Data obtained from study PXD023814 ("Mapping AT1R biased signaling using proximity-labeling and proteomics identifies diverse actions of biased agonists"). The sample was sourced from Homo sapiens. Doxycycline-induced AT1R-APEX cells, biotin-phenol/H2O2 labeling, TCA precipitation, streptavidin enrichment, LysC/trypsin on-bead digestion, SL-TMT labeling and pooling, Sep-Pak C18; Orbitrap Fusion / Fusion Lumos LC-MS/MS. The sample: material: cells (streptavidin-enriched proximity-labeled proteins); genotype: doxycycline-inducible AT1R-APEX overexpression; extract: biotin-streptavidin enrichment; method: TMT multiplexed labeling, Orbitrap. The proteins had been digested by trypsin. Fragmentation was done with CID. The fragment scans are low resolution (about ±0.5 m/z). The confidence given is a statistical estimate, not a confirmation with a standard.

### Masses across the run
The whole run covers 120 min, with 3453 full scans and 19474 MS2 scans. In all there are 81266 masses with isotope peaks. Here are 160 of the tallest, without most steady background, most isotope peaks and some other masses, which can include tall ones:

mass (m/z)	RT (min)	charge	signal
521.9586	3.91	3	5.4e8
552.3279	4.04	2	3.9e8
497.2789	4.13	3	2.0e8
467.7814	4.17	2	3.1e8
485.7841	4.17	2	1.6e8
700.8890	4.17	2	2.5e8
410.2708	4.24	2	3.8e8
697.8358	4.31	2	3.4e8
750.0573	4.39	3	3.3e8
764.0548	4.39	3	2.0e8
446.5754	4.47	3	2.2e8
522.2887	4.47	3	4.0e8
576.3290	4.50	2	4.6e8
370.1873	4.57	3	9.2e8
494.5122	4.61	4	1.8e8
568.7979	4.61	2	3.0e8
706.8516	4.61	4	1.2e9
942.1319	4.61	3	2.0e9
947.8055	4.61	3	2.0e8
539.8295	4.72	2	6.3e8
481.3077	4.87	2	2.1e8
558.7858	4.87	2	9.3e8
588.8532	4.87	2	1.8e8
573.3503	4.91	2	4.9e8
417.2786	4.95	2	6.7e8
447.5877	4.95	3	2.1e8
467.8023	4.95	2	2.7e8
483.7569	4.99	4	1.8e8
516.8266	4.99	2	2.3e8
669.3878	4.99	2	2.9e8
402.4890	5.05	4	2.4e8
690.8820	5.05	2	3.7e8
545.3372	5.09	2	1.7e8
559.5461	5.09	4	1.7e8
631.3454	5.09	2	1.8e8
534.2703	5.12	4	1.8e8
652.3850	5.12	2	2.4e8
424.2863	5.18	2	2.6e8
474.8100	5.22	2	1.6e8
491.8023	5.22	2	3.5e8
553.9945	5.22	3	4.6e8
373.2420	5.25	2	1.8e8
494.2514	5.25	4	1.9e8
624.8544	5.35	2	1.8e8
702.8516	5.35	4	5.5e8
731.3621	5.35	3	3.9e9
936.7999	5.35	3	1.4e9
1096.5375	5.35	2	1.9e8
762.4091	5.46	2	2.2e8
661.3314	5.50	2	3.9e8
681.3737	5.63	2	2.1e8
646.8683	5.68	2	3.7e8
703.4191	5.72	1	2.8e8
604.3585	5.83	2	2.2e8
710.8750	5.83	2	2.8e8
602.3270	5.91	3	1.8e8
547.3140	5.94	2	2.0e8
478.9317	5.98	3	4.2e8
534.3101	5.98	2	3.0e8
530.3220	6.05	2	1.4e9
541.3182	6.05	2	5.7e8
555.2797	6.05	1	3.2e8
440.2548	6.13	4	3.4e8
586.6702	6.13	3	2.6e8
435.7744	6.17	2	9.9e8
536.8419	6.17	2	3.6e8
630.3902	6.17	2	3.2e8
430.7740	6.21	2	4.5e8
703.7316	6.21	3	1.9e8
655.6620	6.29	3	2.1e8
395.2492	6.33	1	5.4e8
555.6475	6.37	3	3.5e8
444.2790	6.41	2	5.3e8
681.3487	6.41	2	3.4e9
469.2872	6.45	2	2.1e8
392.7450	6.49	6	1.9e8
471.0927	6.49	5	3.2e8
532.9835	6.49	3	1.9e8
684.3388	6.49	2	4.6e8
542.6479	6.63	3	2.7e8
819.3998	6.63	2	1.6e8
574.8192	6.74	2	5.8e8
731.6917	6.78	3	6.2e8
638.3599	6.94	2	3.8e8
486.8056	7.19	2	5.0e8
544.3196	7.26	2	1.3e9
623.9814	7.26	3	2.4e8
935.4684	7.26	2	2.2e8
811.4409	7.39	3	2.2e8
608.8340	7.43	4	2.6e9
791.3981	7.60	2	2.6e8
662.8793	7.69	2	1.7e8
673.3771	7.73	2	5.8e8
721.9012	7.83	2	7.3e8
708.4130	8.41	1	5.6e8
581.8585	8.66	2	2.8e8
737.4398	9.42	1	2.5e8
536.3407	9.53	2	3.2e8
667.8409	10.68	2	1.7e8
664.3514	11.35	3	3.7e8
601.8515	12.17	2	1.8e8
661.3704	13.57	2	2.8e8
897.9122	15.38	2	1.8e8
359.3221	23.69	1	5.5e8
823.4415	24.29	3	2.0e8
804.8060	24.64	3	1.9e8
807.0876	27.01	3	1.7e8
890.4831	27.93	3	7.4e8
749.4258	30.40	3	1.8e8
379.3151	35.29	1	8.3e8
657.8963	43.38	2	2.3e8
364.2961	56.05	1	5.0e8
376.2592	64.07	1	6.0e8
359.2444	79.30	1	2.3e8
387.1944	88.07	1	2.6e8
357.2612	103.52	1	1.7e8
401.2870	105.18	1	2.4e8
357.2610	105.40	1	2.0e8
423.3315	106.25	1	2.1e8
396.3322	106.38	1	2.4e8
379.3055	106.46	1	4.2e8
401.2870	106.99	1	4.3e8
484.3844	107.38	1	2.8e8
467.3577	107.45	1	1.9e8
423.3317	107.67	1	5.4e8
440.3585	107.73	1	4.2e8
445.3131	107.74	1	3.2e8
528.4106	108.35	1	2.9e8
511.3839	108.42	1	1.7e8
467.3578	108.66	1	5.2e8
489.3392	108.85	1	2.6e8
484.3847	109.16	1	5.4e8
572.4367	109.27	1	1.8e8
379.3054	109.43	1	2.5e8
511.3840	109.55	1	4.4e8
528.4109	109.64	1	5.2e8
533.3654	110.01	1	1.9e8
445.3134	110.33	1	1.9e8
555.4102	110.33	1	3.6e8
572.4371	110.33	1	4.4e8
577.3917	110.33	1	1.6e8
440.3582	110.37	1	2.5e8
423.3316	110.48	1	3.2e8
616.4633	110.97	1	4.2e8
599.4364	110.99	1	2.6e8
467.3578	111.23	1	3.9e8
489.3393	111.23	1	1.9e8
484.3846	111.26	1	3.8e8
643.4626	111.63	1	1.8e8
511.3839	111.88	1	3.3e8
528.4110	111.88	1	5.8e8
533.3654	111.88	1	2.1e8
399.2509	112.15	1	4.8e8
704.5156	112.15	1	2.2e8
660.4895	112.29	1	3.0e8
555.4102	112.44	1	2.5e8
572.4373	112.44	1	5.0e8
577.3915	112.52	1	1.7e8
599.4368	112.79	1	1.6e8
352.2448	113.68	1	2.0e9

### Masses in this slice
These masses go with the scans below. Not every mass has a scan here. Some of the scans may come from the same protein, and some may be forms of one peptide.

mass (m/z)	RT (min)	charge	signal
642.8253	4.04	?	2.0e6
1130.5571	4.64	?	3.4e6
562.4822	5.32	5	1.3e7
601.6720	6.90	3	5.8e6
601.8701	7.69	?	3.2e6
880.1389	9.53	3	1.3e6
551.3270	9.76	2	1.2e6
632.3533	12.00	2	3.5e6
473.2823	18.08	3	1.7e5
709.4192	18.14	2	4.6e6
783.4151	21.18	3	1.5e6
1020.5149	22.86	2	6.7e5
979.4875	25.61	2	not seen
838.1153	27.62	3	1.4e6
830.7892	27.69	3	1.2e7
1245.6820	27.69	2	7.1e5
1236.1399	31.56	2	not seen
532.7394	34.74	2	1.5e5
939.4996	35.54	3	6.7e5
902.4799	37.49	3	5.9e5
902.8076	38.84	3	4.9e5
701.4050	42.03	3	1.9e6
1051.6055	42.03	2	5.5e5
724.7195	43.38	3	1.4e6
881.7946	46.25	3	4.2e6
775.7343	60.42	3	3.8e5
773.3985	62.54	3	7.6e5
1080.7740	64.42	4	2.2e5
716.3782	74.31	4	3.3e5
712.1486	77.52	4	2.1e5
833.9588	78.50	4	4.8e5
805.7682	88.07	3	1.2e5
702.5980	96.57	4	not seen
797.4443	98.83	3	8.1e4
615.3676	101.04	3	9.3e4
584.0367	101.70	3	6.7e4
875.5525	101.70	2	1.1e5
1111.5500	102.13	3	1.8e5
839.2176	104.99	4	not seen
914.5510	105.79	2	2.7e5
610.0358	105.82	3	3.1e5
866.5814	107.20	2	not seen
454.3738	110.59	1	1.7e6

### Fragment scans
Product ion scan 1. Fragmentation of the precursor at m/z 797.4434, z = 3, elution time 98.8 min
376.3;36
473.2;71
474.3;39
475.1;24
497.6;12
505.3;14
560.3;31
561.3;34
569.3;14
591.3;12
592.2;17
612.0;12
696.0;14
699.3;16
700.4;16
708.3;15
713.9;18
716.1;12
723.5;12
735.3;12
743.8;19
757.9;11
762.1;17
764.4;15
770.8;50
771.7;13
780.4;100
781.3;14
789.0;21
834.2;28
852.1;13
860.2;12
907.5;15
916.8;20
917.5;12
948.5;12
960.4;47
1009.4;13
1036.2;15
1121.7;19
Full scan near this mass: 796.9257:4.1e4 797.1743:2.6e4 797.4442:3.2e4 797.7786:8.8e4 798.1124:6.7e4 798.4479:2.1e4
Ion assignments: -
Rank 1: no peptide assigned

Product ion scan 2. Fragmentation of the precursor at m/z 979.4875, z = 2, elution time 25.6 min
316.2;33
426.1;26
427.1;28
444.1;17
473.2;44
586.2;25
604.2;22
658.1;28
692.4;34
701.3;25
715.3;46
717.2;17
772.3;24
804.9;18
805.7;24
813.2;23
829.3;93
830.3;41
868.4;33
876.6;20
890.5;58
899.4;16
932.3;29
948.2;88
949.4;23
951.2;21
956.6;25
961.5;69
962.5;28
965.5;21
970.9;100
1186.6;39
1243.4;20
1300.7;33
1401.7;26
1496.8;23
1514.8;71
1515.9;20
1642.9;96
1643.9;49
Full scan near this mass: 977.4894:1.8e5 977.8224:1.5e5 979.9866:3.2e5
Ion assignments: 444.1 (y3); 772.3 (y6); 1243.4 (y10); 473.2 (b2); 586.2 (b3); 715.3 (b4); 829.3 (b5); 1186.6 (b8); 1300.7 (b9); 1401.7 (b10); 1514.8 (b11); 1642.9 (b12); 890.5 (b13^2+); 426.1 (y3-18); 427.1 (y3-17); 868.4 (y7-17); 965.5 (y8-17); 1496.8 (b11-18); 316.2 (a1 or y2); 970.9 (precursor-18^2+); 830.3 (b5 isotope); 1515.9 (b11 isotope); 1643.9 (b12 isotope)
Rank 1: [TMT6plex]-NELENFPLNTIQHC[Carbamidomethyl]
ID confidence: firm
From: Epidermal growth factor receptor kinase substrate 8 (EPS8, Q12929)

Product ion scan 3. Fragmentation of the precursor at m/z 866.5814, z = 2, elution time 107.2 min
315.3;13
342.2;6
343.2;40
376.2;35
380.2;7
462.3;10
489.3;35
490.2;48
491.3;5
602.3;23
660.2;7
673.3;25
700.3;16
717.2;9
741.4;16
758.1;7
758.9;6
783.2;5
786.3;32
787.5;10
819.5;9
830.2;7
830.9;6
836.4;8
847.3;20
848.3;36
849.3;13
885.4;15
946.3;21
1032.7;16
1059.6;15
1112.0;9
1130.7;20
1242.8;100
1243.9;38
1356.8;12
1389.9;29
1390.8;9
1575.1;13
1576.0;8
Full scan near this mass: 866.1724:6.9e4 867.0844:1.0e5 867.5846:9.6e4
Ion assignments: 376.2 (y1); 489.3 (y2); 602.3 (y3); 673.3 (y4); 786.3 (y5); 885.4 (y6); 1032.7 (y7); 1242.8 (y9); 1389.9 (y10); 343.2 (b1); 490.2 (b2); 700.3 (b4); 847.3 (b5); 946.3 (b6); 1059.6 (b7); 1130.7 (b8); 1356.8 (b10); 315.3 (a1); 462.3 (a2); 819.5 (a5); 491.3 (b2 isotope); 787.5 (y5 isotope); 1243.9 (y9 isotope); 1390.8 (y10 isotope)
Rank 1: [TMT6plex]-LFPLFVLALLK[TMT6plex]
ID confidence: firm
From: Protein transport protein Sec24A (SEC24A, O95486)

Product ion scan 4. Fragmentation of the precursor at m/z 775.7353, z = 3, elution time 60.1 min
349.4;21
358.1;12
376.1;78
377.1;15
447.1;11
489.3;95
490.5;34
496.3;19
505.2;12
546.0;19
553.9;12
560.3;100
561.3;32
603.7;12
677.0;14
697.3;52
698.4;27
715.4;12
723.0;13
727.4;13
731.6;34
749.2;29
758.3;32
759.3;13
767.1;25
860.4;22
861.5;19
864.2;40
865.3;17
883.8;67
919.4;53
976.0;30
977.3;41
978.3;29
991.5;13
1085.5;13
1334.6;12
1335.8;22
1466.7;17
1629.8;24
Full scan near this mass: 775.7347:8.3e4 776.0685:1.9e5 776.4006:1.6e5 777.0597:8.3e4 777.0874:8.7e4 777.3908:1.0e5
Ion assignments: 376.1 (y1); 489.3 (y2); 560.3 (y3); 697.3 (y4); 349.4 (y4^2+); 860.4 (y5); 991.5 (y6); 496.3 (y6^2+); 553.9 (y7^2+); 731.6 (y10^2+); 749.2 (b4); 864.2 (b5); 977.3 (b6); 546.0 (b7^2+); 1334.6 (b9); 883.8 (b12^2+); 976.0 (b14^2+); 358.1 (y1-18); 377.1 (y1 isotope); 490.5 (y2 isotope); 561.3 (y3 isotope); 698.4 (y4 isotope); 865.3 (b5 isotope); 978.3 (b6 isotope)
Rank 1: [TMT6plex]-DFEQDILEDMYHAIK[TMT6plex]
ID confidence: firm
From: Golgi-specific brefeldin A-resistance guanine nucleotide exchange factor 1 (GBF1, Q92538)

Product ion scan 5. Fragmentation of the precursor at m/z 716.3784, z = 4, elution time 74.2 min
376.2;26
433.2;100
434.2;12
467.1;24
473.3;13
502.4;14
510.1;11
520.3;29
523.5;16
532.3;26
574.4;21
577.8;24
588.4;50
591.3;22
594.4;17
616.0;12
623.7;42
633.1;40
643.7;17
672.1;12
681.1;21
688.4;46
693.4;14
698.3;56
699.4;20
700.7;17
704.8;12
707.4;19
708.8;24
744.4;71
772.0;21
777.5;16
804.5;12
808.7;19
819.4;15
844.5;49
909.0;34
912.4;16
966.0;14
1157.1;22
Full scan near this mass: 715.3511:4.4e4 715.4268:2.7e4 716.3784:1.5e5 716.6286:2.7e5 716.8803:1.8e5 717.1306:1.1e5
Ion assignments: -
Rank 1: none found

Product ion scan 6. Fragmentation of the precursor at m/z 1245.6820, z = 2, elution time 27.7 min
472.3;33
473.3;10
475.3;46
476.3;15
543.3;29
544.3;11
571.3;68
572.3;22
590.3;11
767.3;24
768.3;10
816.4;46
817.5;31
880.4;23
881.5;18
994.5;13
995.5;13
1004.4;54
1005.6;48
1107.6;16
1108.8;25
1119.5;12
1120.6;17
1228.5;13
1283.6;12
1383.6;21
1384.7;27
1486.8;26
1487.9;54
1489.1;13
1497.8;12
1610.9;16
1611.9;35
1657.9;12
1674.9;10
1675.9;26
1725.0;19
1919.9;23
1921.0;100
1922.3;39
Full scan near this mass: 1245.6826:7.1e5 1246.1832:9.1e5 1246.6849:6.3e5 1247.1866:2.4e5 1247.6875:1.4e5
Ion assignments: 475.3 (y2); 590.3 (y3); 816.4 (y5); 1004.4 (y7); 1119.5 (y8); 1383.6 (y10); 1610.9 (y12); 1919.9 (y15); 472.3 (b2); 571.3 (b3); 767.3 (b5); 880.4 (b6); 994.5 (b7); 1107.6 (b8); 1486.8 (b11); 1674.9 (b13); 1657.9 (b13-17); 543.3 (a3); 473.3 (b2 isotope); 476.3 (y2 isotope); 572.3 (b3 isotope); 768.3 (b5 isotope); 817.5 (y5 isotope)
Rank 1: [TMT6plex]-QNVPVINITYDSTPEDVK[TMT6plex]
ID confidence: firm
From: Epidermal growth factor receptor kinase substrate 8 (EPS8, Q12929)

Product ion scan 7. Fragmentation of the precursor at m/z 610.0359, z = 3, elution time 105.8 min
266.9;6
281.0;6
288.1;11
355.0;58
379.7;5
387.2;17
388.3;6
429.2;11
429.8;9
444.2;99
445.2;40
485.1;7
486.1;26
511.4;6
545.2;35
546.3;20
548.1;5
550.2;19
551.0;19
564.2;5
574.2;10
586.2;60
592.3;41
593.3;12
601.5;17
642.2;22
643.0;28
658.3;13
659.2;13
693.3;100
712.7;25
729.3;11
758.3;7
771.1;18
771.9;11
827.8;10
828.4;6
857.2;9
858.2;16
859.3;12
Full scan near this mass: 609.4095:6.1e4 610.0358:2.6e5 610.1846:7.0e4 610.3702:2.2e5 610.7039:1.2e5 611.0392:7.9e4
Ion assignments: 288.1 (y2); 387.2 (y3); 444.2 (y4); 545.2 (y5); 658.3 (y6); 729.3 (y7); 429.8 (y8^2+); 758.3 (b5); 379.7 (b5^2+); 550.2 (b8^2+); 586.2 (b9^2+); 642.2 (b10^2+); 693.3 (b11^2+); 771.1 (b13^2+); 429.2 (a2); 486.1 (y9^2+ or b7^2+); 388.3 (y3 isotope); 445.2 (y4 isotope)
Rank 1: [TMT6plex]-QVVMAVLEALTGVLR
ID confidence: firm
From: Importin-4 (IPO4, Q8TEX9)

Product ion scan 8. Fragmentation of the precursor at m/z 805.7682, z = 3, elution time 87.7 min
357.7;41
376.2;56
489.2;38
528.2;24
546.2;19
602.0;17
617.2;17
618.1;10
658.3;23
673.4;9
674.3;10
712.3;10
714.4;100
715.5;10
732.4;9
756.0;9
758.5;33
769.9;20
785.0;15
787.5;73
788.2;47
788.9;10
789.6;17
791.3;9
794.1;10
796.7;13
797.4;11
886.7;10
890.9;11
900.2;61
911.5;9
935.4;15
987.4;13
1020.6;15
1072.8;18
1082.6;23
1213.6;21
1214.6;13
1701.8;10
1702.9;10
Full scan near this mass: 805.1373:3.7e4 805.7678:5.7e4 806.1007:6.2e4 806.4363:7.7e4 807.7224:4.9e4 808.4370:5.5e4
Ion assignments: 376.2 (y1); 489.2 (y2); 714.4 (y4); 357.7 (y4^2+); 602.0 (y8^2+); 658.3 (y9^2+); 758.5 (y11^2+); 935.4 (y15^2+); 546.2 (b5); 617.2 (b6); 674.3 (b7); 987.4 (b10); 1213.6 (b12); 1701.8 (b16); 1020.6 (b19^2+); 528.2 (b5-18); 1082.6 (b11-18); 890.9 (b17-18^2+ or y14-18^2+); 900.2 (y14^2+ or b17^2+); 715.5 (y4 isotope); 1214.6 (b12 isotope); 1702.9 (b16 isotope)
Rank 1: [Acetyl]-MITSAAGIISLLDEDEPQLK[TMT6plex]
ID confidence: firm
From: 26S proteasome non-ATPase regulatory subunit 1 (PSMD1, Q99460)

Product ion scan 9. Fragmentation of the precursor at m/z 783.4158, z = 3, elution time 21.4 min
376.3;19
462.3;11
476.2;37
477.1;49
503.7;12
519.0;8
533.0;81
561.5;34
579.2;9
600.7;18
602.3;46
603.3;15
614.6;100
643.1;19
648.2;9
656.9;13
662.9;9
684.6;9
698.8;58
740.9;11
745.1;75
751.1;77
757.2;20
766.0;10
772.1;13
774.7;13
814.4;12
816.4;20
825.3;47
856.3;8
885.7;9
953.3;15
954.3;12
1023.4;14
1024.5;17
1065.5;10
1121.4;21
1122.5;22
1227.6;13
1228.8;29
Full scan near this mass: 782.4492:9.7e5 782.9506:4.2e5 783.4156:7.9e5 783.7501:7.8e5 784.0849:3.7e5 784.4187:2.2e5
Ion assignments: 376.3 (y1); 602.3 (y3); 856.3 (y5); 477.1 (y6^2+); 1024.5 (y7); 1121.4 (y8); 561.5 (y8^2+); 643.1 (y9^2+); 814.4 (b5); 476.2 (b6^2+); 533.0 (b7^2+); 1227.6 (b8); 614.6 (b8^2+); 662.9 (b9^2+); 698.8 (b10^2+); 1023.4 (y8-98); 825.3 (b13-98^2+); 953.3 (y6 or y14^2+); 751.1 (precursor-98^3+); 603.3 (y3 isotope)
Rank 1: [TMT6plex]-LTIQEHLYPAPSS[Phospho]PEK[TMT6plex]
ID confidence: good
Could also be: [TMT6plex]-LTIQEHLYPAPS[Phospho]SPEK[TMT6plex], speculative
Positional isomers that this scan does not fully resolve.
From: Protein FAM171A1 (FAM171A1, Q5VUB5)

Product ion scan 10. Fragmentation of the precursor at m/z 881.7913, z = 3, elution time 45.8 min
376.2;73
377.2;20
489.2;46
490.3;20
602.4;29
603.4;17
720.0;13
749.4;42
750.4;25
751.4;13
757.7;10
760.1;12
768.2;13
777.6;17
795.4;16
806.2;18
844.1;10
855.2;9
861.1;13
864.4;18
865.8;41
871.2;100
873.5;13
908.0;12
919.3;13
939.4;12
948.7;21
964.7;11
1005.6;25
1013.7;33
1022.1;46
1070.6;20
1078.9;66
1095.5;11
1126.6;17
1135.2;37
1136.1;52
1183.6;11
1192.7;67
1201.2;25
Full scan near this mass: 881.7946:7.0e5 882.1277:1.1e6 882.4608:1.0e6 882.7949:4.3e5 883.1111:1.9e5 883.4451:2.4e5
Ion assignments: 376.2 (y1); 948.7 (y14^2+); 1005.6 (y15^2+); 777.6 (b11^2+); 377.2 (y1 isotope)
Rank 1: [TMT6plex]-QYINEVLDFMADM[Oxidation]HTLTK[TMT6plex]
ID confidence: tentative
Could also be: [TMT6plex]-QYINEVLDFM[Oxidation]ADMHTLTK[TMT6plex], speculative
Positional isomers that this scan does not fully resolve.
From: Protein unc-79 homolog (UNC79, Q9P2D8)

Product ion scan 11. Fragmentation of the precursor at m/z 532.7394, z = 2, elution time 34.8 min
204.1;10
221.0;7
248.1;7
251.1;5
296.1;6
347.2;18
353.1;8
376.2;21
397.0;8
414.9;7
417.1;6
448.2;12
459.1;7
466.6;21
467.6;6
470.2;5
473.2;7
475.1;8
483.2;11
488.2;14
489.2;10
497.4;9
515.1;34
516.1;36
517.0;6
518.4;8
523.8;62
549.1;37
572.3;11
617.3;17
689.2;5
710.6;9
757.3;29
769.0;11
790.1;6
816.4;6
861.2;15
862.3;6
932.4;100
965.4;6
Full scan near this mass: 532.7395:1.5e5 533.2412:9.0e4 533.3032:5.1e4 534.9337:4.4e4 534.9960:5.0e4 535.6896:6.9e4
Ion assignments: -
Rank 1: no confident match

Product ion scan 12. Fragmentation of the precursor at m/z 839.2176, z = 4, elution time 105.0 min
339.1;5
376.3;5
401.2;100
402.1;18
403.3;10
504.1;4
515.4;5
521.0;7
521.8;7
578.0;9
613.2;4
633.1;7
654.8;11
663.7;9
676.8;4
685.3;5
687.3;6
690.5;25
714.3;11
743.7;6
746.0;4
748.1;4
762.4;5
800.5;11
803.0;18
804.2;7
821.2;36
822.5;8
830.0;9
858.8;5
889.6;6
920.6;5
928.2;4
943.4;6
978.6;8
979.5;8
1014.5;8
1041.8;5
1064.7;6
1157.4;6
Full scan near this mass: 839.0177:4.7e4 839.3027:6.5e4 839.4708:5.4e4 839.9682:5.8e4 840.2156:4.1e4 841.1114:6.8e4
Ion assignments: 685.3 (y5); 687.3 (y11^2+); 943.4 (y16^2+); 979.5 (y17^2+); 1014.5 (y18^2+); 1157.4 (y21^2+); 800.5 (b6); 401.2 (b6^2+); 578.0 (b10^2+); 515.4 (a3)
Rank 1: [TMT6plex]-ELAVSALGAIATAAQASLLPYFPAIMEHLR
ID confidence: good
From: Importin-4 (IPO4, Q8TEX9)

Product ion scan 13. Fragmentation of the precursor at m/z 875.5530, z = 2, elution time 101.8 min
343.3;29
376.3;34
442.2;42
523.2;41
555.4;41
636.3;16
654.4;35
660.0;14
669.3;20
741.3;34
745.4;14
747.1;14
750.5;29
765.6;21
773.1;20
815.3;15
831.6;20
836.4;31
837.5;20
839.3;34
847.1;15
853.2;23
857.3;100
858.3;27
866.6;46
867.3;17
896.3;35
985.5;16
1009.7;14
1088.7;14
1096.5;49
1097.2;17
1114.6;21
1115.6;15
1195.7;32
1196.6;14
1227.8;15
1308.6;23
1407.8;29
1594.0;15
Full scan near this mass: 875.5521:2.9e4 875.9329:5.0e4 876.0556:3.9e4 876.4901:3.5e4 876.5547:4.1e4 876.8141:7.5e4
Ion assignments: 376.3 (y1); 523.2 (y2); 636.3 (y3); 765.6 (y4); 896.3 (y5); 1009.7 (y6); 1096.5 (y7); 1195.7 (y8); 1308.6 (y9); 1407.8 (y10); 343.3 (b1); 442.2 (b2); 555.4 (b3); 654.4 (b4); 741.3 (b5); 985.5 (b7); 1114.6 (b8); 1227.8 (b9); 836.4 (b6-18); 866.6 (precursor-18^2+); 867.3 (precursor-17^2+); 837.5 (b6-18 isotope); 1115.6 (b8 isotope); 1196.6 (y8 isotope)
Rank 1: [TMT6plex]-LVIVSLMELFK[TMT6plex]
ID confidence: firm
From: Nucleolar complex protein 3 homolog (NOC3L, Q8WTT2)

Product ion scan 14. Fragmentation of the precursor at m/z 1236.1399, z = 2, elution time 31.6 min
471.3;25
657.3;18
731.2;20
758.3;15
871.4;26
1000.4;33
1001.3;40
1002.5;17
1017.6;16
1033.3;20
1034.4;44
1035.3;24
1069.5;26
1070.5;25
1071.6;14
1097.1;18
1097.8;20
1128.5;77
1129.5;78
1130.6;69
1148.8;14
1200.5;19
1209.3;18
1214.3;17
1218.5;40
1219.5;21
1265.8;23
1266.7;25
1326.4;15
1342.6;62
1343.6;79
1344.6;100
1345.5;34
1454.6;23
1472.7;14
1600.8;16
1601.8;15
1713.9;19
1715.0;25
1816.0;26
Ion assignments: -
Rank 1: unassigned

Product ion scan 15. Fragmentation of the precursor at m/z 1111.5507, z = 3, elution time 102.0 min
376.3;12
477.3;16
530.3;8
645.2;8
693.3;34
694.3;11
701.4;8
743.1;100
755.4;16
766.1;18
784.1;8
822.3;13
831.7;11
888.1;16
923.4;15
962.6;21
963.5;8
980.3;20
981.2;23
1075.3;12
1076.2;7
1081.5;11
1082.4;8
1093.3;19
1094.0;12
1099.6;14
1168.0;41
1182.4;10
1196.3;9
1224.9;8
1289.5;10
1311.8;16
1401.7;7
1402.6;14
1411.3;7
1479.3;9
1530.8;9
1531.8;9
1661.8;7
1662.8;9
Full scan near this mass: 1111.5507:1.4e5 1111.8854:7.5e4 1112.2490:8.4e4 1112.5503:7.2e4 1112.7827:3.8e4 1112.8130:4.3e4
Ion assignments: 376.3 (y1); 477.3 (y2); 693.3 (y4); 822.3 (y5); 923.4 (y6); 980.3 (y7); 1081.5 (y8); 1182.4 (y9); 1401.7 (b10); 701.4 (b10^2+); 1530.8 (b11); 1661.8 (b12); 831.7 (b12^2+); 888.1 (b13^2+); 1075.3 (b16^2+); 1168.0 (b18-18^2+); 694.3 (y4 isotope); 1082.4 (y8 isotope); 1531.8 (b11 isotope); 1662.8 (b12 isotope)
Rank 1: [TMT6plex]-LIDETQDMLLEMLEDMTTGTESETK[TMT6plex] at M+1
ID confidence: good
From: E3 ubiquitin-protein ligase UBR4 (UBR4, Q5T4S7)

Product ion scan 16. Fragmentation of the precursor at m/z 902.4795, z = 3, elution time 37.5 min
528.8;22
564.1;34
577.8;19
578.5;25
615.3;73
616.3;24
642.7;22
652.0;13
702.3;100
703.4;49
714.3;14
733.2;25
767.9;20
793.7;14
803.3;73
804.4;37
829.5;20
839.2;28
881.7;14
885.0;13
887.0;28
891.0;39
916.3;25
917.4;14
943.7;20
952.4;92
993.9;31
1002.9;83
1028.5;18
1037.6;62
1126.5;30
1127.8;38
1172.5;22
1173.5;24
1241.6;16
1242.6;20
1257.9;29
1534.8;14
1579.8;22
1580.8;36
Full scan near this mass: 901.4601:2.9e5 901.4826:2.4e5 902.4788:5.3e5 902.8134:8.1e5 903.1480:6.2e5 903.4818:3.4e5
Ion assignments: 615.3 (y5); 702.3 (y6); 803.3 (y7); 916.3 (y8); 1126.5 (y10); 1241.6 (y11); 767.9 (y13^2+); 714.3 (b5); 1172.5 (b10); 733.2 (b12^2+); 1579.8 (b13); 839.2 (b14^2+); 952.4 (b16^2+); 1002.9 (b17^2+); 642.7 (b11-18^2+ or b11-17^2+); 616.3 (y5 isotope); 703.4 (y6 isotope); 804.4 (y7 isotope); 917.4 (y8 isotope)
Rank 1: [TMT6plex]-VSLANSNGTVEYDPLLTSPETLR
ID confidence: good
From: Copper-transporting ATPase 1 (ATP7A, Q04656)

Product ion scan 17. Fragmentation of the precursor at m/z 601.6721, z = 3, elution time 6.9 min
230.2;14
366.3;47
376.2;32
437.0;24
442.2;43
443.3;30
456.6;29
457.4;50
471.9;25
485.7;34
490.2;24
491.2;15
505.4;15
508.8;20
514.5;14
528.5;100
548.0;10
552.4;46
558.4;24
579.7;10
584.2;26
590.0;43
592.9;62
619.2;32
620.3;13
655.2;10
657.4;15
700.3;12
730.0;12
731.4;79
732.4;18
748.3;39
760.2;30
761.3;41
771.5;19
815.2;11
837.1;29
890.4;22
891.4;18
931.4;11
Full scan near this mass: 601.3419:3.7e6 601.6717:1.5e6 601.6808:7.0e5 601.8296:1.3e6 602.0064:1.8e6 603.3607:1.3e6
Ion assignments: 376.2 (y1); 490.2 (y2); 619.2 (y3); 748.3 (y4); 552.4 (y7^2+); 700.3 (b4); 471.9 (b6^2+); 528.5 (b7^2+); 592.9 (b8^2+); 657.4 (b9^2+); 442.2 (b2-17); 620.3 (y3 isotope)
Rank 1: [TMT6plex]-TQLQQNIEENK[TMT6plex]
ID confidence: firm
From: Isoform 3 of Neurabin-1 (PPP1R9A, Q9ULJ8-3) (or a close relative)

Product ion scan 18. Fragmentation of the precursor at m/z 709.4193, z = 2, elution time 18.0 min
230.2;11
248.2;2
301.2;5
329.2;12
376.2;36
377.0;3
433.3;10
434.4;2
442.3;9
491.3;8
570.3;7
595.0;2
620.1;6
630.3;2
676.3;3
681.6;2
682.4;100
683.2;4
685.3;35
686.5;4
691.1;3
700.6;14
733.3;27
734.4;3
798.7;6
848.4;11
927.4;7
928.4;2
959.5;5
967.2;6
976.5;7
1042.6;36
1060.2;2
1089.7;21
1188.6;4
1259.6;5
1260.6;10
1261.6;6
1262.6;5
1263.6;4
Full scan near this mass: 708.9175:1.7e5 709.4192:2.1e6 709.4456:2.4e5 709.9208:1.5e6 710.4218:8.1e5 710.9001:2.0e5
Ion assignments: 376.2 (y1); 491.3 (y2); 620.1 (y3); 733.3 (y4); 848.4 (y5); 976.5 (y6); 1089.7 (y7); 329.2 (b1); 442.3 (b2); 570.3 (b3); 685.3 (b4); 798.7 (b5); 927.4 (b6); 1042.6 (b7); 959.5 (y6-17); 301.2 (a1); 700.6 (precursor-18^2+); 377.0 (y1 isotope); 734.4 (y4 isotope); 928.4 (b6 isotope)
Rank 1: [TMT6plex]-VLQDLEDK[TMT6plex]
ID confidence: firm
From: Pleckstrin homology domain-containing family A member 7 (PLEKHA7, Q6IQ23)

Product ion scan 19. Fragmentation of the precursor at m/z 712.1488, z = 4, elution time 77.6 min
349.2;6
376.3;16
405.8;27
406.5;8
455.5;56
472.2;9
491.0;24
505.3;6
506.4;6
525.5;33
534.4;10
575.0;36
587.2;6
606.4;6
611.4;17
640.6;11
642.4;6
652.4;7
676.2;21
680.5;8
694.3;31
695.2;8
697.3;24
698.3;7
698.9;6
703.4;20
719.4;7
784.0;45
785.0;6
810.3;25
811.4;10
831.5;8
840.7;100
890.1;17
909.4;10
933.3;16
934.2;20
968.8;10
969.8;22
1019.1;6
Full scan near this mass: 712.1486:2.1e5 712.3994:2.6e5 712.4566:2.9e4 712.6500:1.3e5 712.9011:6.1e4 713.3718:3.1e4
Ion assignments: 505.3 (y2); 642.4 (y3); 611.4 (y8^2+); 719.4 (y10^2+); 784.0 (y11^2+); 840.7 (y12^2+); 890.1 (y13^2+); 933.3 (y14^2+); 472.2 (b2); 697.3 (b4); 810.3 (b5); 405.8 (b5^2+); 909.4 (b6); 455.5 (b6^2+); 534.4 (b8^2+); 831.5 (y12-18^2+); 640.6 (b10^2+ or y15-18^3+); 698.3 (b4 isotope); 811.4 (b5 isotope)
Rank 1: [TMT6plex]-ELPQLVASVIESESEILHHEK[TMT6plex]
ID confidence: firm
From: E3 ubiquitin-protein ligase UBR4 (UBR4, Q5T4S7)

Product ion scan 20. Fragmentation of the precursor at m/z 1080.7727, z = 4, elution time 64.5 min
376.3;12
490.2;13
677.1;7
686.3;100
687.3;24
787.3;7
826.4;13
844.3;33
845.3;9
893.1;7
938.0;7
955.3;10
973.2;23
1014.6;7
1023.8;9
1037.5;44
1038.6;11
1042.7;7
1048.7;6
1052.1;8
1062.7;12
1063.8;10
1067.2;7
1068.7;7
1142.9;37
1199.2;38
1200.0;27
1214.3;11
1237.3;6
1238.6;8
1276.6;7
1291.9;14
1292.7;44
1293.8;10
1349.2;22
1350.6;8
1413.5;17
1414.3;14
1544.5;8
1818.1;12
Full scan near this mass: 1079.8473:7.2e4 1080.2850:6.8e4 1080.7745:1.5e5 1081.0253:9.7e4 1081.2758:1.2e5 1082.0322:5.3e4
Ion assignments: 376.3 (y1); 490.2 (y2); 686.3 (y4); 787.3 (y5); 844.3 (y6); 1037.5 (b15^2+); 1142.9 (b17^2+); 1199.2 (b18^2+); 1291.9 (b19^2+); 1413.5 (b21^2+); 1544.5 (b23^2+); 826.4 (y6-18); 955.3 (y7-18); 973.2 (y7 or b14^2+); 845.3 (y6 isotope)
Rank 1: [TMT6plex]-FQELSWDHTSPEEEEPILWLEFDGDSEGTPVNK[TMT6plex] at M+1
ID confidence: fair
Could also be: [TMT6plex]-FQ[Deamidated]ELSWDHTSPEEEEPILWLEFDGDSEGTPVNK[TMT6plex], speculative
The extra dalton could be deamidation or an isotope peak.
From: FERM domain-containing protein 8 (FRMD8, Q9BZ67), if the peptide is right

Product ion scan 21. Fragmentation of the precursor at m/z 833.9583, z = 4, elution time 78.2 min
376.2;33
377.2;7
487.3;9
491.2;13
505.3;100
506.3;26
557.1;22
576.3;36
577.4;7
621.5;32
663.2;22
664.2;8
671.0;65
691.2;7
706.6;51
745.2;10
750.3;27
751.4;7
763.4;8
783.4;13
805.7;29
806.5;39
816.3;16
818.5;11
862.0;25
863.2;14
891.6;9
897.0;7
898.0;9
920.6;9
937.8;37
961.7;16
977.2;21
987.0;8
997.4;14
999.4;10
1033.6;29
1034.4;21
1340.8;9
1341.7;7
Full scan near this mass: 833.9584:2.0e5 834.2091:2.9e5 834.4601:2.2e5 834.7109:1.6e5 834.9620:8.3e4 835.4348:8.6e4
Ion assignments: 376.2 (y1); 505.3 (y2); 576.3 (y3); 663.2 (y4); 750.3 (y5); 691.2 (y11^2+); 862.0 (y14^2+); 961.7 (y16^2+); 997.4 (y17^2+); 783.4 (b5); 999.4 (b7); 621.5 (b9^2+); 1340.8 (b10); 671.0 (b10^2+); 706.6 (b11^2+); 920.6 (b15^2+); 977.2 (b16^2+); 1033.6 (b17^2+); 487.3 (y2-18); 377.2 (y1 isotope); 506.3 (y2 isotope); 577.4 (y3 isotope); 664.2 (y4 isotope); 751.4 (y5 isotope); 1341.7 (b10 isotope)
Rank 1: [TMT6plex]-DLVLLSEIEVAQANDIISSTEISSAEK[TMT6plex]
ID confidence: firm
From: Microtubule-associated protein 4 (MAP4, P27816)

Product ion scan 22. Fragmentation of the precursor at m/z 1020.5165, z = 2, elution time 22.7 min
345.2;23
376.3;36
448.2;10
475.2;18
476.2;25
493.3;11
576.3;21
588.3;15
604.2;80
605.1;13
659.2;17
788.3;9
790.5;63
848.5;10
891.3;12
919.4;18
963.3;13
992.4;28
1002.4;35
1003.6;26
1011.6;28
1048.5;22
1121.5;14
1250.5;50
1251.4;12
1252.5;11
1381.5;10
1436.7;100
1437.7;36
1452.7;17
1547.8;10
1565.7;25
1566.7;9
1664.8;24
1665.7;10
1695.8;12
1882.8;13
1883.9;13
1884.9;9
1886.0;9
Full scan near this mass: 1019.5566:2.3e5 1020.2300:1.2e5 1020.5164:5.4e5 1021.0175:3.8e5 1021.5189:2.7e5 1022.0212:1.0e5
Ion assignments: 376.3 (y1); 475.2 (y2); 588.3 (y3); 659.2 (y4); 790.5 (y5); 992.4 (y7); 1121.5 (y8); 1436.7 (y11); 1695.8 (y13); 848.5 (y13^2+); 345.2 (b1); 476.2 (b2); 604.2 (b3); 788.3 (b5); 919.4 (b6); 1048.5 (b7); 1250.5 (b9); 1381.5 (b10); 1452.7 (b11); 1565.7 (b12); 1664.8 (b13); 448.2 (a2); 576.3 (a3); 891.3 (a6); 1547.8 (y12-17 or b12-18); 1011.6 (precursor-18^2+); 605.1 (b3 isotope); 1251.4 (b9 isotope); 1437.7 (y11 isotope); 1566.7 (b12 isotope); 1665.7 (b13 isotope)
Rank 1: [TMT6plex]-DMQPSMESDMALVK[TMT6plex]
ID confidence: firm
From: Microtubule-associated protein 4 (MAP4, P27816)

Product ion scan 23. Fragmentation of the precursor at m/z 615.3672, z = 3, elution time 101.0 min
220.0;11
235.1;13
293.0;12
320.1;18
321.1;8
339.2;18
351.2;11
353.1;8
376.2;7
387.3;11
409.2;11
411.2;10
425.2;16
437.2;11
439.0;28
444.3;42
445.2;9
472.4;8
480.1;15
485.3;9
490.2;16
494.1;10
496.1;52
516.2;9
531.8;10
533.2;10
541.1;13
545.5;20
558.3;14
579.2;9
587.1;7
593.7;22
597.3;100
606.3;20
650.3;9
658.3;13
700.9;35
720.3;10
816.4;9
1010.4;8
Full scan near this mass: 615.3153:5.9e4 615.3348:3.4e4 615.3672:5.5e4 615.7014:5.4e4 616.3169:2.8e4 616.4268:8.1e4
Relative to scan 7, the neutral mass is about 15.99 Da heavier. Shared peaks include scan 7's y3, y4, y5 and y6. Shifted by that mass, divided by the ion's charge: that scan's b8^2+ to 558.3, b9^2+ to 593.7, b10^2+ to 650.3, b11^2+ to 700.9.
Ion assignments: 387.3 (y3); 444.3 (y4); 545.5 (y5); 658.3 (y6); 494.1 (b7^2+); 558.3 (b8^2+); 593.7 (b9^2+); 650.3 (b10^2+); 700.9 (b11^2+); 445.2 (y4 isotope)
Rank 1: [TMT6plex]-QVVM[Oxidation]AVLEALTGVLR
ID confidence: good
From: Importin-4 (IPO4, Q8TEX9)

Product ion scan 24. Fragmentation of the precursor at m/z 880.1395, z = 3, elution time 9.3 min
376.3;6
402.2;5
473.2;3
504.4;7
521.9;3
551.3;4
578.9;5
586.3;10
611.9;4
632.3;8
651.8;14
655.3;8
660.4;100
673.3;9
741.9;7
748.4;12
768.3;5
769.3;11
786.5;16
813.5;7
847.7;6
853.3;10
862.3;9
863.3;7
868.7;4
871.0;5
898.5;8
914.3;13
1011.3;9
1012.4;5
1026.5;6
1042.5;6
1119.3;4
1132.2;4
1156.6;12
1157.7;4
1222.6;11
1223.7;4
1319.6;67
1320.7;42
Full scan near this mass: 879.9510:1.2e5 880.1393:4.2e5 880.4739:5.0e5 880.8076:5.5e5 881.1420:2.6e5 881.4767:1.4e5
Ion assignments: 376.3 (y1); 504.4 (y2); 632.3 (y3); 769.3 (y4); 898.5 (y5); 1026.5 (y6); 1222.6 (y8); 611.9 (y8^2+); 741.9 (y10^2+); 1119.3 (y17^2+); 402.2 (b2); 473.2 (b3); 586.3 (b4); 673.3 (b5); 786.5 (b6); 914.3 (b7); 1042.5 (b8); 1156.6 (b9); 578.9 (b9^2+); 871.0 (b14^2+); 1132.2 (b18^2+); 655.3 (b5-18); 768.3 (b6-18); 748.4 (b12-18^2+); 660.4 (y9^2+ or b10^2+); 1319.6 (y9 or b10); 1157.7 (b9 isotope); 1223.7 (y8 isotope)
Rank 1: [TMT6plex]-GDALSLQQNYPPVQEHQQK[TMT6plex]
ID confidence: firm
From: Protein FAM171A1 (FAM171A1, Q5VUB5)

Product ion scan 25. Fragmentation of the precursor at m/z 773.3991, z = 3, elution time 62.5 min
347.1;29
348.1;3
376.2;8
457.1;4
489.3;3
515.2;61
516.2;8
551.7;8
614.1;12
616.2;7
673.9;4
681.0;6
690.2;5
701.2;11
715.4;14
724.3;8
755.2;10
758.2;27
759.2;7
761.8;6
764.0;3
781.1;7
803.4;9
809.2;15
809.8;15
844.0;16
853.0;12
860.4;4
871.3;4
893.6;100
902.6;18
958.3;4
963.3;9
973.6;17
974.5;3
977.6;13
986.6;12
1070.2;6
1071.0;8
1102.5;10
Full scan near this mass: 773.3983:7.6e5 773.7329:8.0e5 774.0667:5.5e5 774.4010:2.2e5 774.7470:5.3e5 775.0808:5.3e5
Ion assignments: 347.1 (y3); 515.2 (y5); 614.1 (y6); 701.2 (y7); 758.2 (y8); 871.3 (y9); 958.3 (y10); 690.2 (b4); 803.4 (b5); 860.4 (b6); 973.6 (b7); 1102.5 (b8); 681.0 (b10^2+); 724.3 (b11^2+); 781.1 (b12^2+); 809.8 (b13^2+); 853.0 (b14^2+); 902.6 (b15^2+); 986.6 (b17^2+); 1071.0 (b19^2+); 715.4 (b11-18^2+); 844.0 (b14-18^2+); 893.6 (b15-18^2+); 977.6 (b17-18^2+); 516.2 (y5 isotope); 759.2 (y8 isotope); 974.5 (b7 isotope)
Rank 1: [TMT6plex]-FVDVLGLEEESLGSVPAPAC[Carbamidomethyl]
ID confidence: firm
From: Ubiquitin carboxyl-terminal hydrolase isozyme L1 (UCHL1, P09936)

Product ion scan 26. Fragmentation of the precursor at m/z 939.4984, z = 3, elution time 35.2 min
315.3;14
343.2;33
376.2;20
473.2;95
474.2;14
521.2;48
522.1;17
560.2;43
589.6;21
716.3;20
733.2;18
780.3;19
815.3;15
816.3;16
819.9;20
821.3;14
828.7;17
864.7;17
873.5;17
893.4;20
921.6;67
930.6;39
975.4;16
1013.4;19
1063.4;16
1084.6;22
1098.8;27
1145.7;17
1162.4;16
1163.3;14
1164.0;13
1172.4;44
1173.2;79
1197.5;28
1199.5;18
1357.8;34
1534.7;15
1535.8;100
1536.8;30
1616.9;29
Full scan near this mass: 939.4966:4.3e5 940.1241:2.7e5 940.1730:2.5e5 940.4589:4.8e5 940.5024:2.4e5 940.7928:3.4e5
Ion assignments: 376.2 (y1); 473.2 (y2); 560.2 (y3); 975.4 (y7); 343.2 (b5^2+); 1013.4 (b8); 1084.6 (b9); 1197.5 (b10); 864.7 (b15^2+); 921.6 (b16^2+); 1172.4 (b21^2+); 893.4 (y15-18^2+); 474.2 (y2 isotope)
Rank 1: [TMT6plex]-TPGLSQSLALSSDEILDDGQSPK[TMT6plex]
ID confidence: good
From: Isoform 3 of Neurabin-1 (PPP1R9A, Q9ULJ8-3) (or a close relative)

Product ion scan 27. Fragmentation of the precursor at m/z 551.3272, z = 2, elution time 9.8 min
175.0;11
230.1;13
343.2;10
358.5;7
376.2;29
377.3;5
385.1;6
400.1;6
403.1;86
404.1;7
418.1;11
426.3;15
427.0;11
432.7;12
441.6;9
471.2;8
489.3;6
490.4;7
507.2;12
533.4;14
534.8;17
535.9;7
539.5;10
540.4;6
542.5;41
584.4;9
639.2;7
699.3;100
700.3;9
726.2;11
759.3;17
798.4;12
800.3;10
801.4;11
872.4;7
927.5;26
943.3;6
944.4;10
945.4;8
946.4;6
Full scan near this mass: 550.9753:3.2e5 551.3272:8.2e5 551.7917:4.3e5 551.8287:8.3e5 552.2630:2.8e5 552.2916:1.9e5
Ion assignments: 175.0 (y1); 403.1 (y3); 759.3 (y7); 343.2 (b1); 400.1 (b2); 471.2 (b3); 584.4 (b4); 699.3 (b5); 798.4 (b6); 927.5 (b7); 385.1 (y3-18); 542.5 (precursor-18^2+); 404.1 (y3 isotope); 700.3 (b5 isotope)
Rank 1: [TMT6plex]-LGAIDVER
ID confidence: firm
From: Copper-transporting ATPase 1 (ATP7A, Q04656)

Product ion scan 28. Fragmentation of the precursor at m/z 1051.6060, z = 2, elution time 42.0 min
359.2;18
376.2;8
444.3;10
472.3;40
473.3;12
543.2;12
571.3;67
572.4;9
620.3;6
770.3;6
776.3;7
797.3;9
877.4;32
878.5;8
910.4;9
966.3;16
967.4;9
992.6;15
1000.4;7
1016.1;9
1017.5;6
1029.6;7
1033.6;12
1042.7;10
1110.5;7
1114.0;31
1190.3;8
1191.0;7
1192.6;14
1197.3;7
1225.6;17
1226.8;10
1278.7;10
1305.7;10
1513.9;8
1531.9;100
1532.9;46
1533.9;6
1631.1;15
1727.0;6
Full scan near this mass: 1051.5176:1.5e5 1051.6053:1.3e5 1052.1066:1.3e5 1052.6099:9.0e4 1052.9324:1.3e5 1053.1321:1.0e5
Ion assignments: 376.2 (y1); 776.3 (y5); 877.4 (y6); 992.6 (y7); 1192.6 (y9); 1305.7 (y10); 1531.9 (y12); 359.2 (b1); 472.3 (b2); 571.3 (b3); 797.3 (b5); 910.4 (b6); 1110.5 (b8); 1225.6 (b9); 1513.9 (y12-18); 444.3 (a2); 543.2 (a3); 1042.7 (precursor-18^2+); 473.3 (b2 isotope); 572.4 (b3 isotope); 878.5 (y6 isotope); 1226.8 (b9 isotope); 1532.9 (y12 isotope)
Rank 1: [TMT6plex]-ELVPELSLDTGTLEK[TMT6plex]
ID confidence: firm
From: Copper-transporting ATPase 1 (ATP7A, Q04656)

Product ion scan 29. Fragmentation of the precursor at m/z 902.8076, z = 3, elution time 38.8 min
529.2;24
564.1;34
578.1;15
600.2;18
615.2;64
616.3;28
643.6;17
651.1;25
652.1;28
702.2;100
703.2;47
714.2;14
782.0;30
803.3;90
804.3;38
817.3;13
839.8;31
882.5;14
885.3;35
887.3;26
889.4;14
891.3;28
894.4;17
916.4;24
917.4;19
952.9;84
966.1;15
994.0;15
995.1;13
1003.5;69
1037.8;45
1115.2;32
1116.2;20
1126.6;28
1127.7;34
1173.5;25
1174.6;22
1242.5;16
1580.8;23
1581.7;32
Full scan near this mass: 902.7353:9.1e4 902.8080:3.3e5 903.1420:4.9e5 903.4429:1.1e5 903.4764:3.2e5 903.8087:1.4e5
Against scan 16, the neutral mass is about 0.98 Da heavier. The peaks in common include that scan's b5, b16^2+, y5, y6, y7 and y10.
Ion assignments: 615.2 (y5); 702.2 (y6); 803.3 (y7); 1126.6 (y10); 817.3 (y14^2+); 529.2 (b3); 600.2 (b4); 714.2 (b5); 1173.5 (b10); 652.1 (b11^2+); 1580.8 (b13); 839.8 (b14^2+); 952.9 (b16^2+); 1003.5 (b17^2+); 782.0 (b13-18^2+); 994.0 (b17-18^2+); 916.4 (y8 or b7); 616.3 (y5 isotope); 703.2 (y6 isotope); 804.3 (y7 isotope); 1174.6 (b10 isotope)
Rank 1: [TMT6plex]-VSLANSN[Deamidated]GTVEYDPLLTSPETLR
ID confidence: good
From: Copper-transporting ATPase 1 (ATP7A, Q04656)

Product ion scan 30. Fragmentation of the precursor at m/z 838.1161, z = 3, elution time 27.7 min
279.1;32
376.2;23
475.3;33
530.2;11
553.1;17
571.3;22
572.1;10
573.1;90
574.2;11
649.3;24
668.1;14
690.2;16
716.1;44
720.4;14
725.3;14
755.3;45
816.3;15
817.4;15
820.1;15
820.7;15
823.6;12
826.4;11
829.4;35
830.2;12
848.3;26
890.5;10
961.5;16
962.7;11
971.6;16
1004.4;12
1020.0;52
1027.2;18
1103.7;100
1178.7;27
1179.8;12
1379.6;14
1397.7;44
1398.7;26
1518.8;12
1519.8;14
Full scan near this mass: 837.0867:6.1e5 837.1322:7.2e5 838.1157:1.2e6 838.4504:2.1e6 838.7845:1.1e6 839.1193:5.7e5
Ion assignments: 376.2 (y1); 475.3 (y2); 816.3 (y5); 1004.4 (y7); 1518.8 (y11); 817.4 (y12^2+); 971.6 (y15^2+); 571.3 (b3); 668.1 (b4); 755.3 (b11^2+); 1020.0 (b16^2+); 572.1 (b3 isotope); 1519.8 (y11 isotope)
Rank 1: [TMT6plex]-QNVPVINITYDSTPEDVK[TMT6plex] + a sodium ion in place of a proton (+21.982 Da) (site open)
ID confidence: tentative
From: Epidermal growth factor receptor kinase substrate 8 (EPS8, Q12929), if the peptide is right

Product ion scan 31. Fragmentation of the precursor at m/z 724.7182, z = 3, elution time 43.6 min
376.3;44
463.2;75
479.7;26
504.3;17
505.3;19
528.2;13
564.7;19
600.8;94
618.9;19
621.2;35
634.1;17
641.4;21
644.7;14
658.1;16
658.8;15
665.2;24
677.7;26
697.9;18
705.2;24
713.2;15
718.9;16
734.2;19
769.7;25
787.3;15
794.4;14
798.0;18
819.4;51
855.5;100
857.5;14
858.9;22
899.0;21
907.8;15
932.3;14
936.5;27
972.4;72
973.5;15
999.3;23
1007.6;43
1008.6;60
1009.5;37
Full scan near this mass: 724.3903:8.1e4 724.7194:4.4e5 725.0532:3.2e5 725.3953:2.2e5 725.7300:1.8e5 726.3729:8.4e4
Ion assignments: 376.3 (y1); 463.2 (y2); 936.5 (y7); 600.8 (y9^2+); 658.8 (y10^2+); 528.2 (b3); 641.4 (b4); 857.5 (b6); 972.4 (b7); 618.9 (b9^2+); 697.9 (b11^2+); 798.0 (b13^2+); 855.5 (b14^2+); 899.0 (b15^2+); 718.9 (precursor-18^3+); 973.5 (b7 isotope)
Rank 1: [TMT6plex]-ANLISEDIESAISDSK[TMT6plex] with a sodium ion in place of a proton (+21.982 Da) (unlocalised)
ID confidence: good
From: Epidermal growth factor receptor kinase substrate 8 (EPS8, Q12929)

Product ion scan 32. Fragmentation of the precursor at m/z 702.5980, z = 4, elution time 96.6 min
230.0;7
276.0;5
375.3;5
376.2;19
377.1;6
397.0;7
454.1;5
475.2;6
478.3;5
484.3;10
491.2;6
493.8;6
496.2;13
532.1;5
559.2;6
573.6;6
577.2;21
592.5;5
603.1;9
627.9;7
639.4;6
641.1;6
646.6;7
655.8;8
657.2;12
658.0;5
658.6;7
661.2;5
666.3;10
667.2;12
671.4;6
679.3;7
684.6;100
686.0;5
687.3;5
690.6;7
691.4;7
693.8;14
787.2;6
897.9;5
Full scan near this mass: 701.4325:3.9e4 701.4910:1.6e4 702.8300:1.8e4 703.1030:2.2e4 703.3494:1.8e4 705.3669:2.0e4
Ion assignments: -
Rank 1: unassigned

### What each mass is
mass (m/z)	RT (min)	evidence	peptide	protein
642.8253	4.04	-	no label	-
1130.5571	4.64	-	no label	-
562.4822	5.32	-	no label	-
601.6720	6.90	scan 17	[TMT6plex]-TQLQQNIEENK[TMT6plex]	PPP1R9A (or a close relative)
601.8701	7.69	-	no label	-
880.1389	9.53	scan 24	[TMT6plex]-GDALSLQQNYPPVQEHQQK[TMT6plex]	FAM171A1
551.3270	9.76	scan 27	[TMT6plex]-LGAIDVER	ATP7A
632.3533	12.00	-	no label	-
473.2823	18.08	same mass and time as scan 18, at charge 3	[TMT6plex]-VLQDLEDK[TMT6plex]	PLEKHA7
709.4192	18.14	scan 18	[TMT6plex]-VLQDLEDK[TMT6plex]	PLEKHA7
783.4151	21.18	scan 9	[TMT6plex]-LTIQEHLYPAPSS[Phospho]PEK[TMT6plex] (site uncertain)	FAM171A1
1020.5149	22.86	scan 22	[TMT6plex]-DMQPSMESDMALVK[TMT6plex]	MAP4
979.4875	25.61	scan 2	[TMT6plex]-NELENFPLNTIQHC[Carbamidomethyl]	EPS8
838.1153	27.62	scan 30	[TMT6plex]-QNVPVINITYDSTPEDVK[TMT6plex] with a sodium ion in place of a proton (+21.982 Da); the site is not settled (only a guess)	EPS8, if the peptide is right
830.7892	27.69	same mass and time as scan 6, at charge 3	[TMT6plex]-QNVPVINITYDSTPEDVK[TMT6plex]	EPS8
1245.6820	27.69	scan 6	[TMT6plex]-QNVPVINITYDSTPEDVK[TMT6plex]	EPS8
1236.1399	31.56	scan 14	no label	-
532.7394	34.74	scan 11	no label	-
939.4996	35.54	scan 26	[TMT6plex]-TPGLSQSLALSSDEILDDGQSPK[TMT6plex]	PPP1R9A (or a close relative)
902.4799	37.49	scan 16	[TMT6plex]-VSLANSNGTVEYDPLLTSPETLR	ATP7A
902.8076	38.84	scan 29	[TMT6plex]-VSLANSN[Deamidated]GTVEYDPLLTSPETLR	ATP7A
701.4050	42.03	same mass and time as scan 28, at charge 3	[TMT6plex]-ELVPELSLDTGTLEK[TMT6plex]	ATP7A
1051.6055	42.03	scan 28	[TMT6plex]-ELVPELSLDTGTLEK[TMT6plex]	ATP7A
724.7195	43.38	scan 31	[TMT6plex]-ANLISEDIESAISDSK[TMT6plex] with a sodium ion in place of a proton (+21.982 Da); the site is not settled	EPS8
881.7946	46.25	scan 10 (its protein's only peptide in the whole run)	[TMT6plex]-QYINEVLDFMADM[Oxidation]HTLTK[TMT6plex] (site uncertain)	UNC79 (rests on one peptide)
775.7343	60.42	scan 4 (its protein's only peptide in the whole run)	[TMT6plex]-DFEQDILEDMYHAIK[TMT6plex]	GBF1 (rests on one peptide)
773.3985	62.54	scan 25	[TMT6plex]-FVDVLGLEEESLGSVPAPAC[Carbamidomethyl]	UCHL1
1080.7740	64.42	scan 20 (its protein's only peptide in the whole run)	[TMT6plex]-FQELSWDHTSPEEEEPILWLEFDGDSEGTPVNK[TMT6plex] at M+1 (uncertain)	FRMD8, if the peptide is right (rests on one peptide)
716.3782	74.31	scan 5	no label	-
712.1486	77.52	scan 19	[TMT6plex]-ELPQLVASVIESESEILHHEK[TMT6plex]	UBR4
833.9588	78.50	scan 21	[TMT6plex]-DLVLLSEIEVAQANDIISSTEISSAEK[TMT6plex]	MAP4
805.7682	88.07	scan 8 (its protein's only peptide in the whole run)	[Acetyl]-MITSAAGIISLLDEDEPQLK[TMT6plex]	PSMD1 (rests on one peptide)
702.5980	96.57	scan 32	no label	-
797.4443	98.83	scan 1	no label	-
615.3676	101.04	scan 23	[TMT6plex]-QVVM[Oxidation]AVLEALTGVLR	IPO4
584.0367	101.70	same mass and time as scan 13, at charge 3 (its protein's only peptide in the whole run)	[TMT6plex]-LVIVSLMELFK[TMT6plex]	NOC3L (rests on one peptide)
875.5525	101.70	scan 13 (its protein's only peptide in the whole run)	[TMT6plex]-LVIVSLMELFK[TMT6plex]	NOC3L (rests on one peptide)
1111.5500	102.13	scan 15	[TMT6plex]-LIDETQDMLLEMLEDMTTGTESETK[TMT6plex] at M+1	UBR4
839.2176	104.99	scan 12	[TMT6plex]-ELAVSALGAIATAAQASLLPYFPAIMEHLR	IPO4
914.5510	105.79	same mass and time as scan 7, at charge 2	[TMT6plex]-QVVMAVLEALTGVLR	IPO4
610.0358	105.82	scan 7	[TMT6plex]-QVVMAVLEALTGVLR	IPO4
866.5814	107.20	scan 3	[TMT6plex]-LFPLFVLALLK[TMT6plex]	SEC24A
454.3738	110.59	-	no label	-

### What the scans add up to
- Scans 2, 6 and 31: 3 peptides of Epidermal growth factor receptor kinase substrate 8 (EPS8, Q12929). These scans cover residues 123-136, 173-188 and 714-731 of its 822 residues. Scan 30 may belong here too.
- Scans 7, 12 and 23: 2 peptides of Importin-4 (IPO4, Q8TEX9). These scans cover residues 498-527 and 766-780 of its 1081 residues.
- Scans 9 and 24: 2 peptides of Protein FAM171A1 (FAM171A1, Q5VUB5). These scans cover residues 513-528 and 757-775 of its 890 residues.
- Scans 15 and 19: 2 peptides of E3 ubiquitin-protein ligase UBR4 (UBR4, Q5T4S7). These scans cover residues 48-68 and 4283-4307 of its 5183 residues.
- Scans 16, 27, 28 and 29: 3 peptides of Copper-transporting ATPase 1 (ATP7A, Q04656). These scans cover residues 141-155, 247-254 and 410-432 of its 1500 residues.
- Scans 17 and 26: 2 peptides of Isoform 3 of Neurabin-1 (PPP1R9A, Q9ULJ8-3). These scans cover residues 738-748 and 1230-1252 of its 1374 residues. Each could also come from a close relative.
- Scans 21 and 22: 2 peptides of Microtubule-associated protein 4 (MAP4, P27816). These scans cover residues 291-304 and 409-435 of its 1152 residues.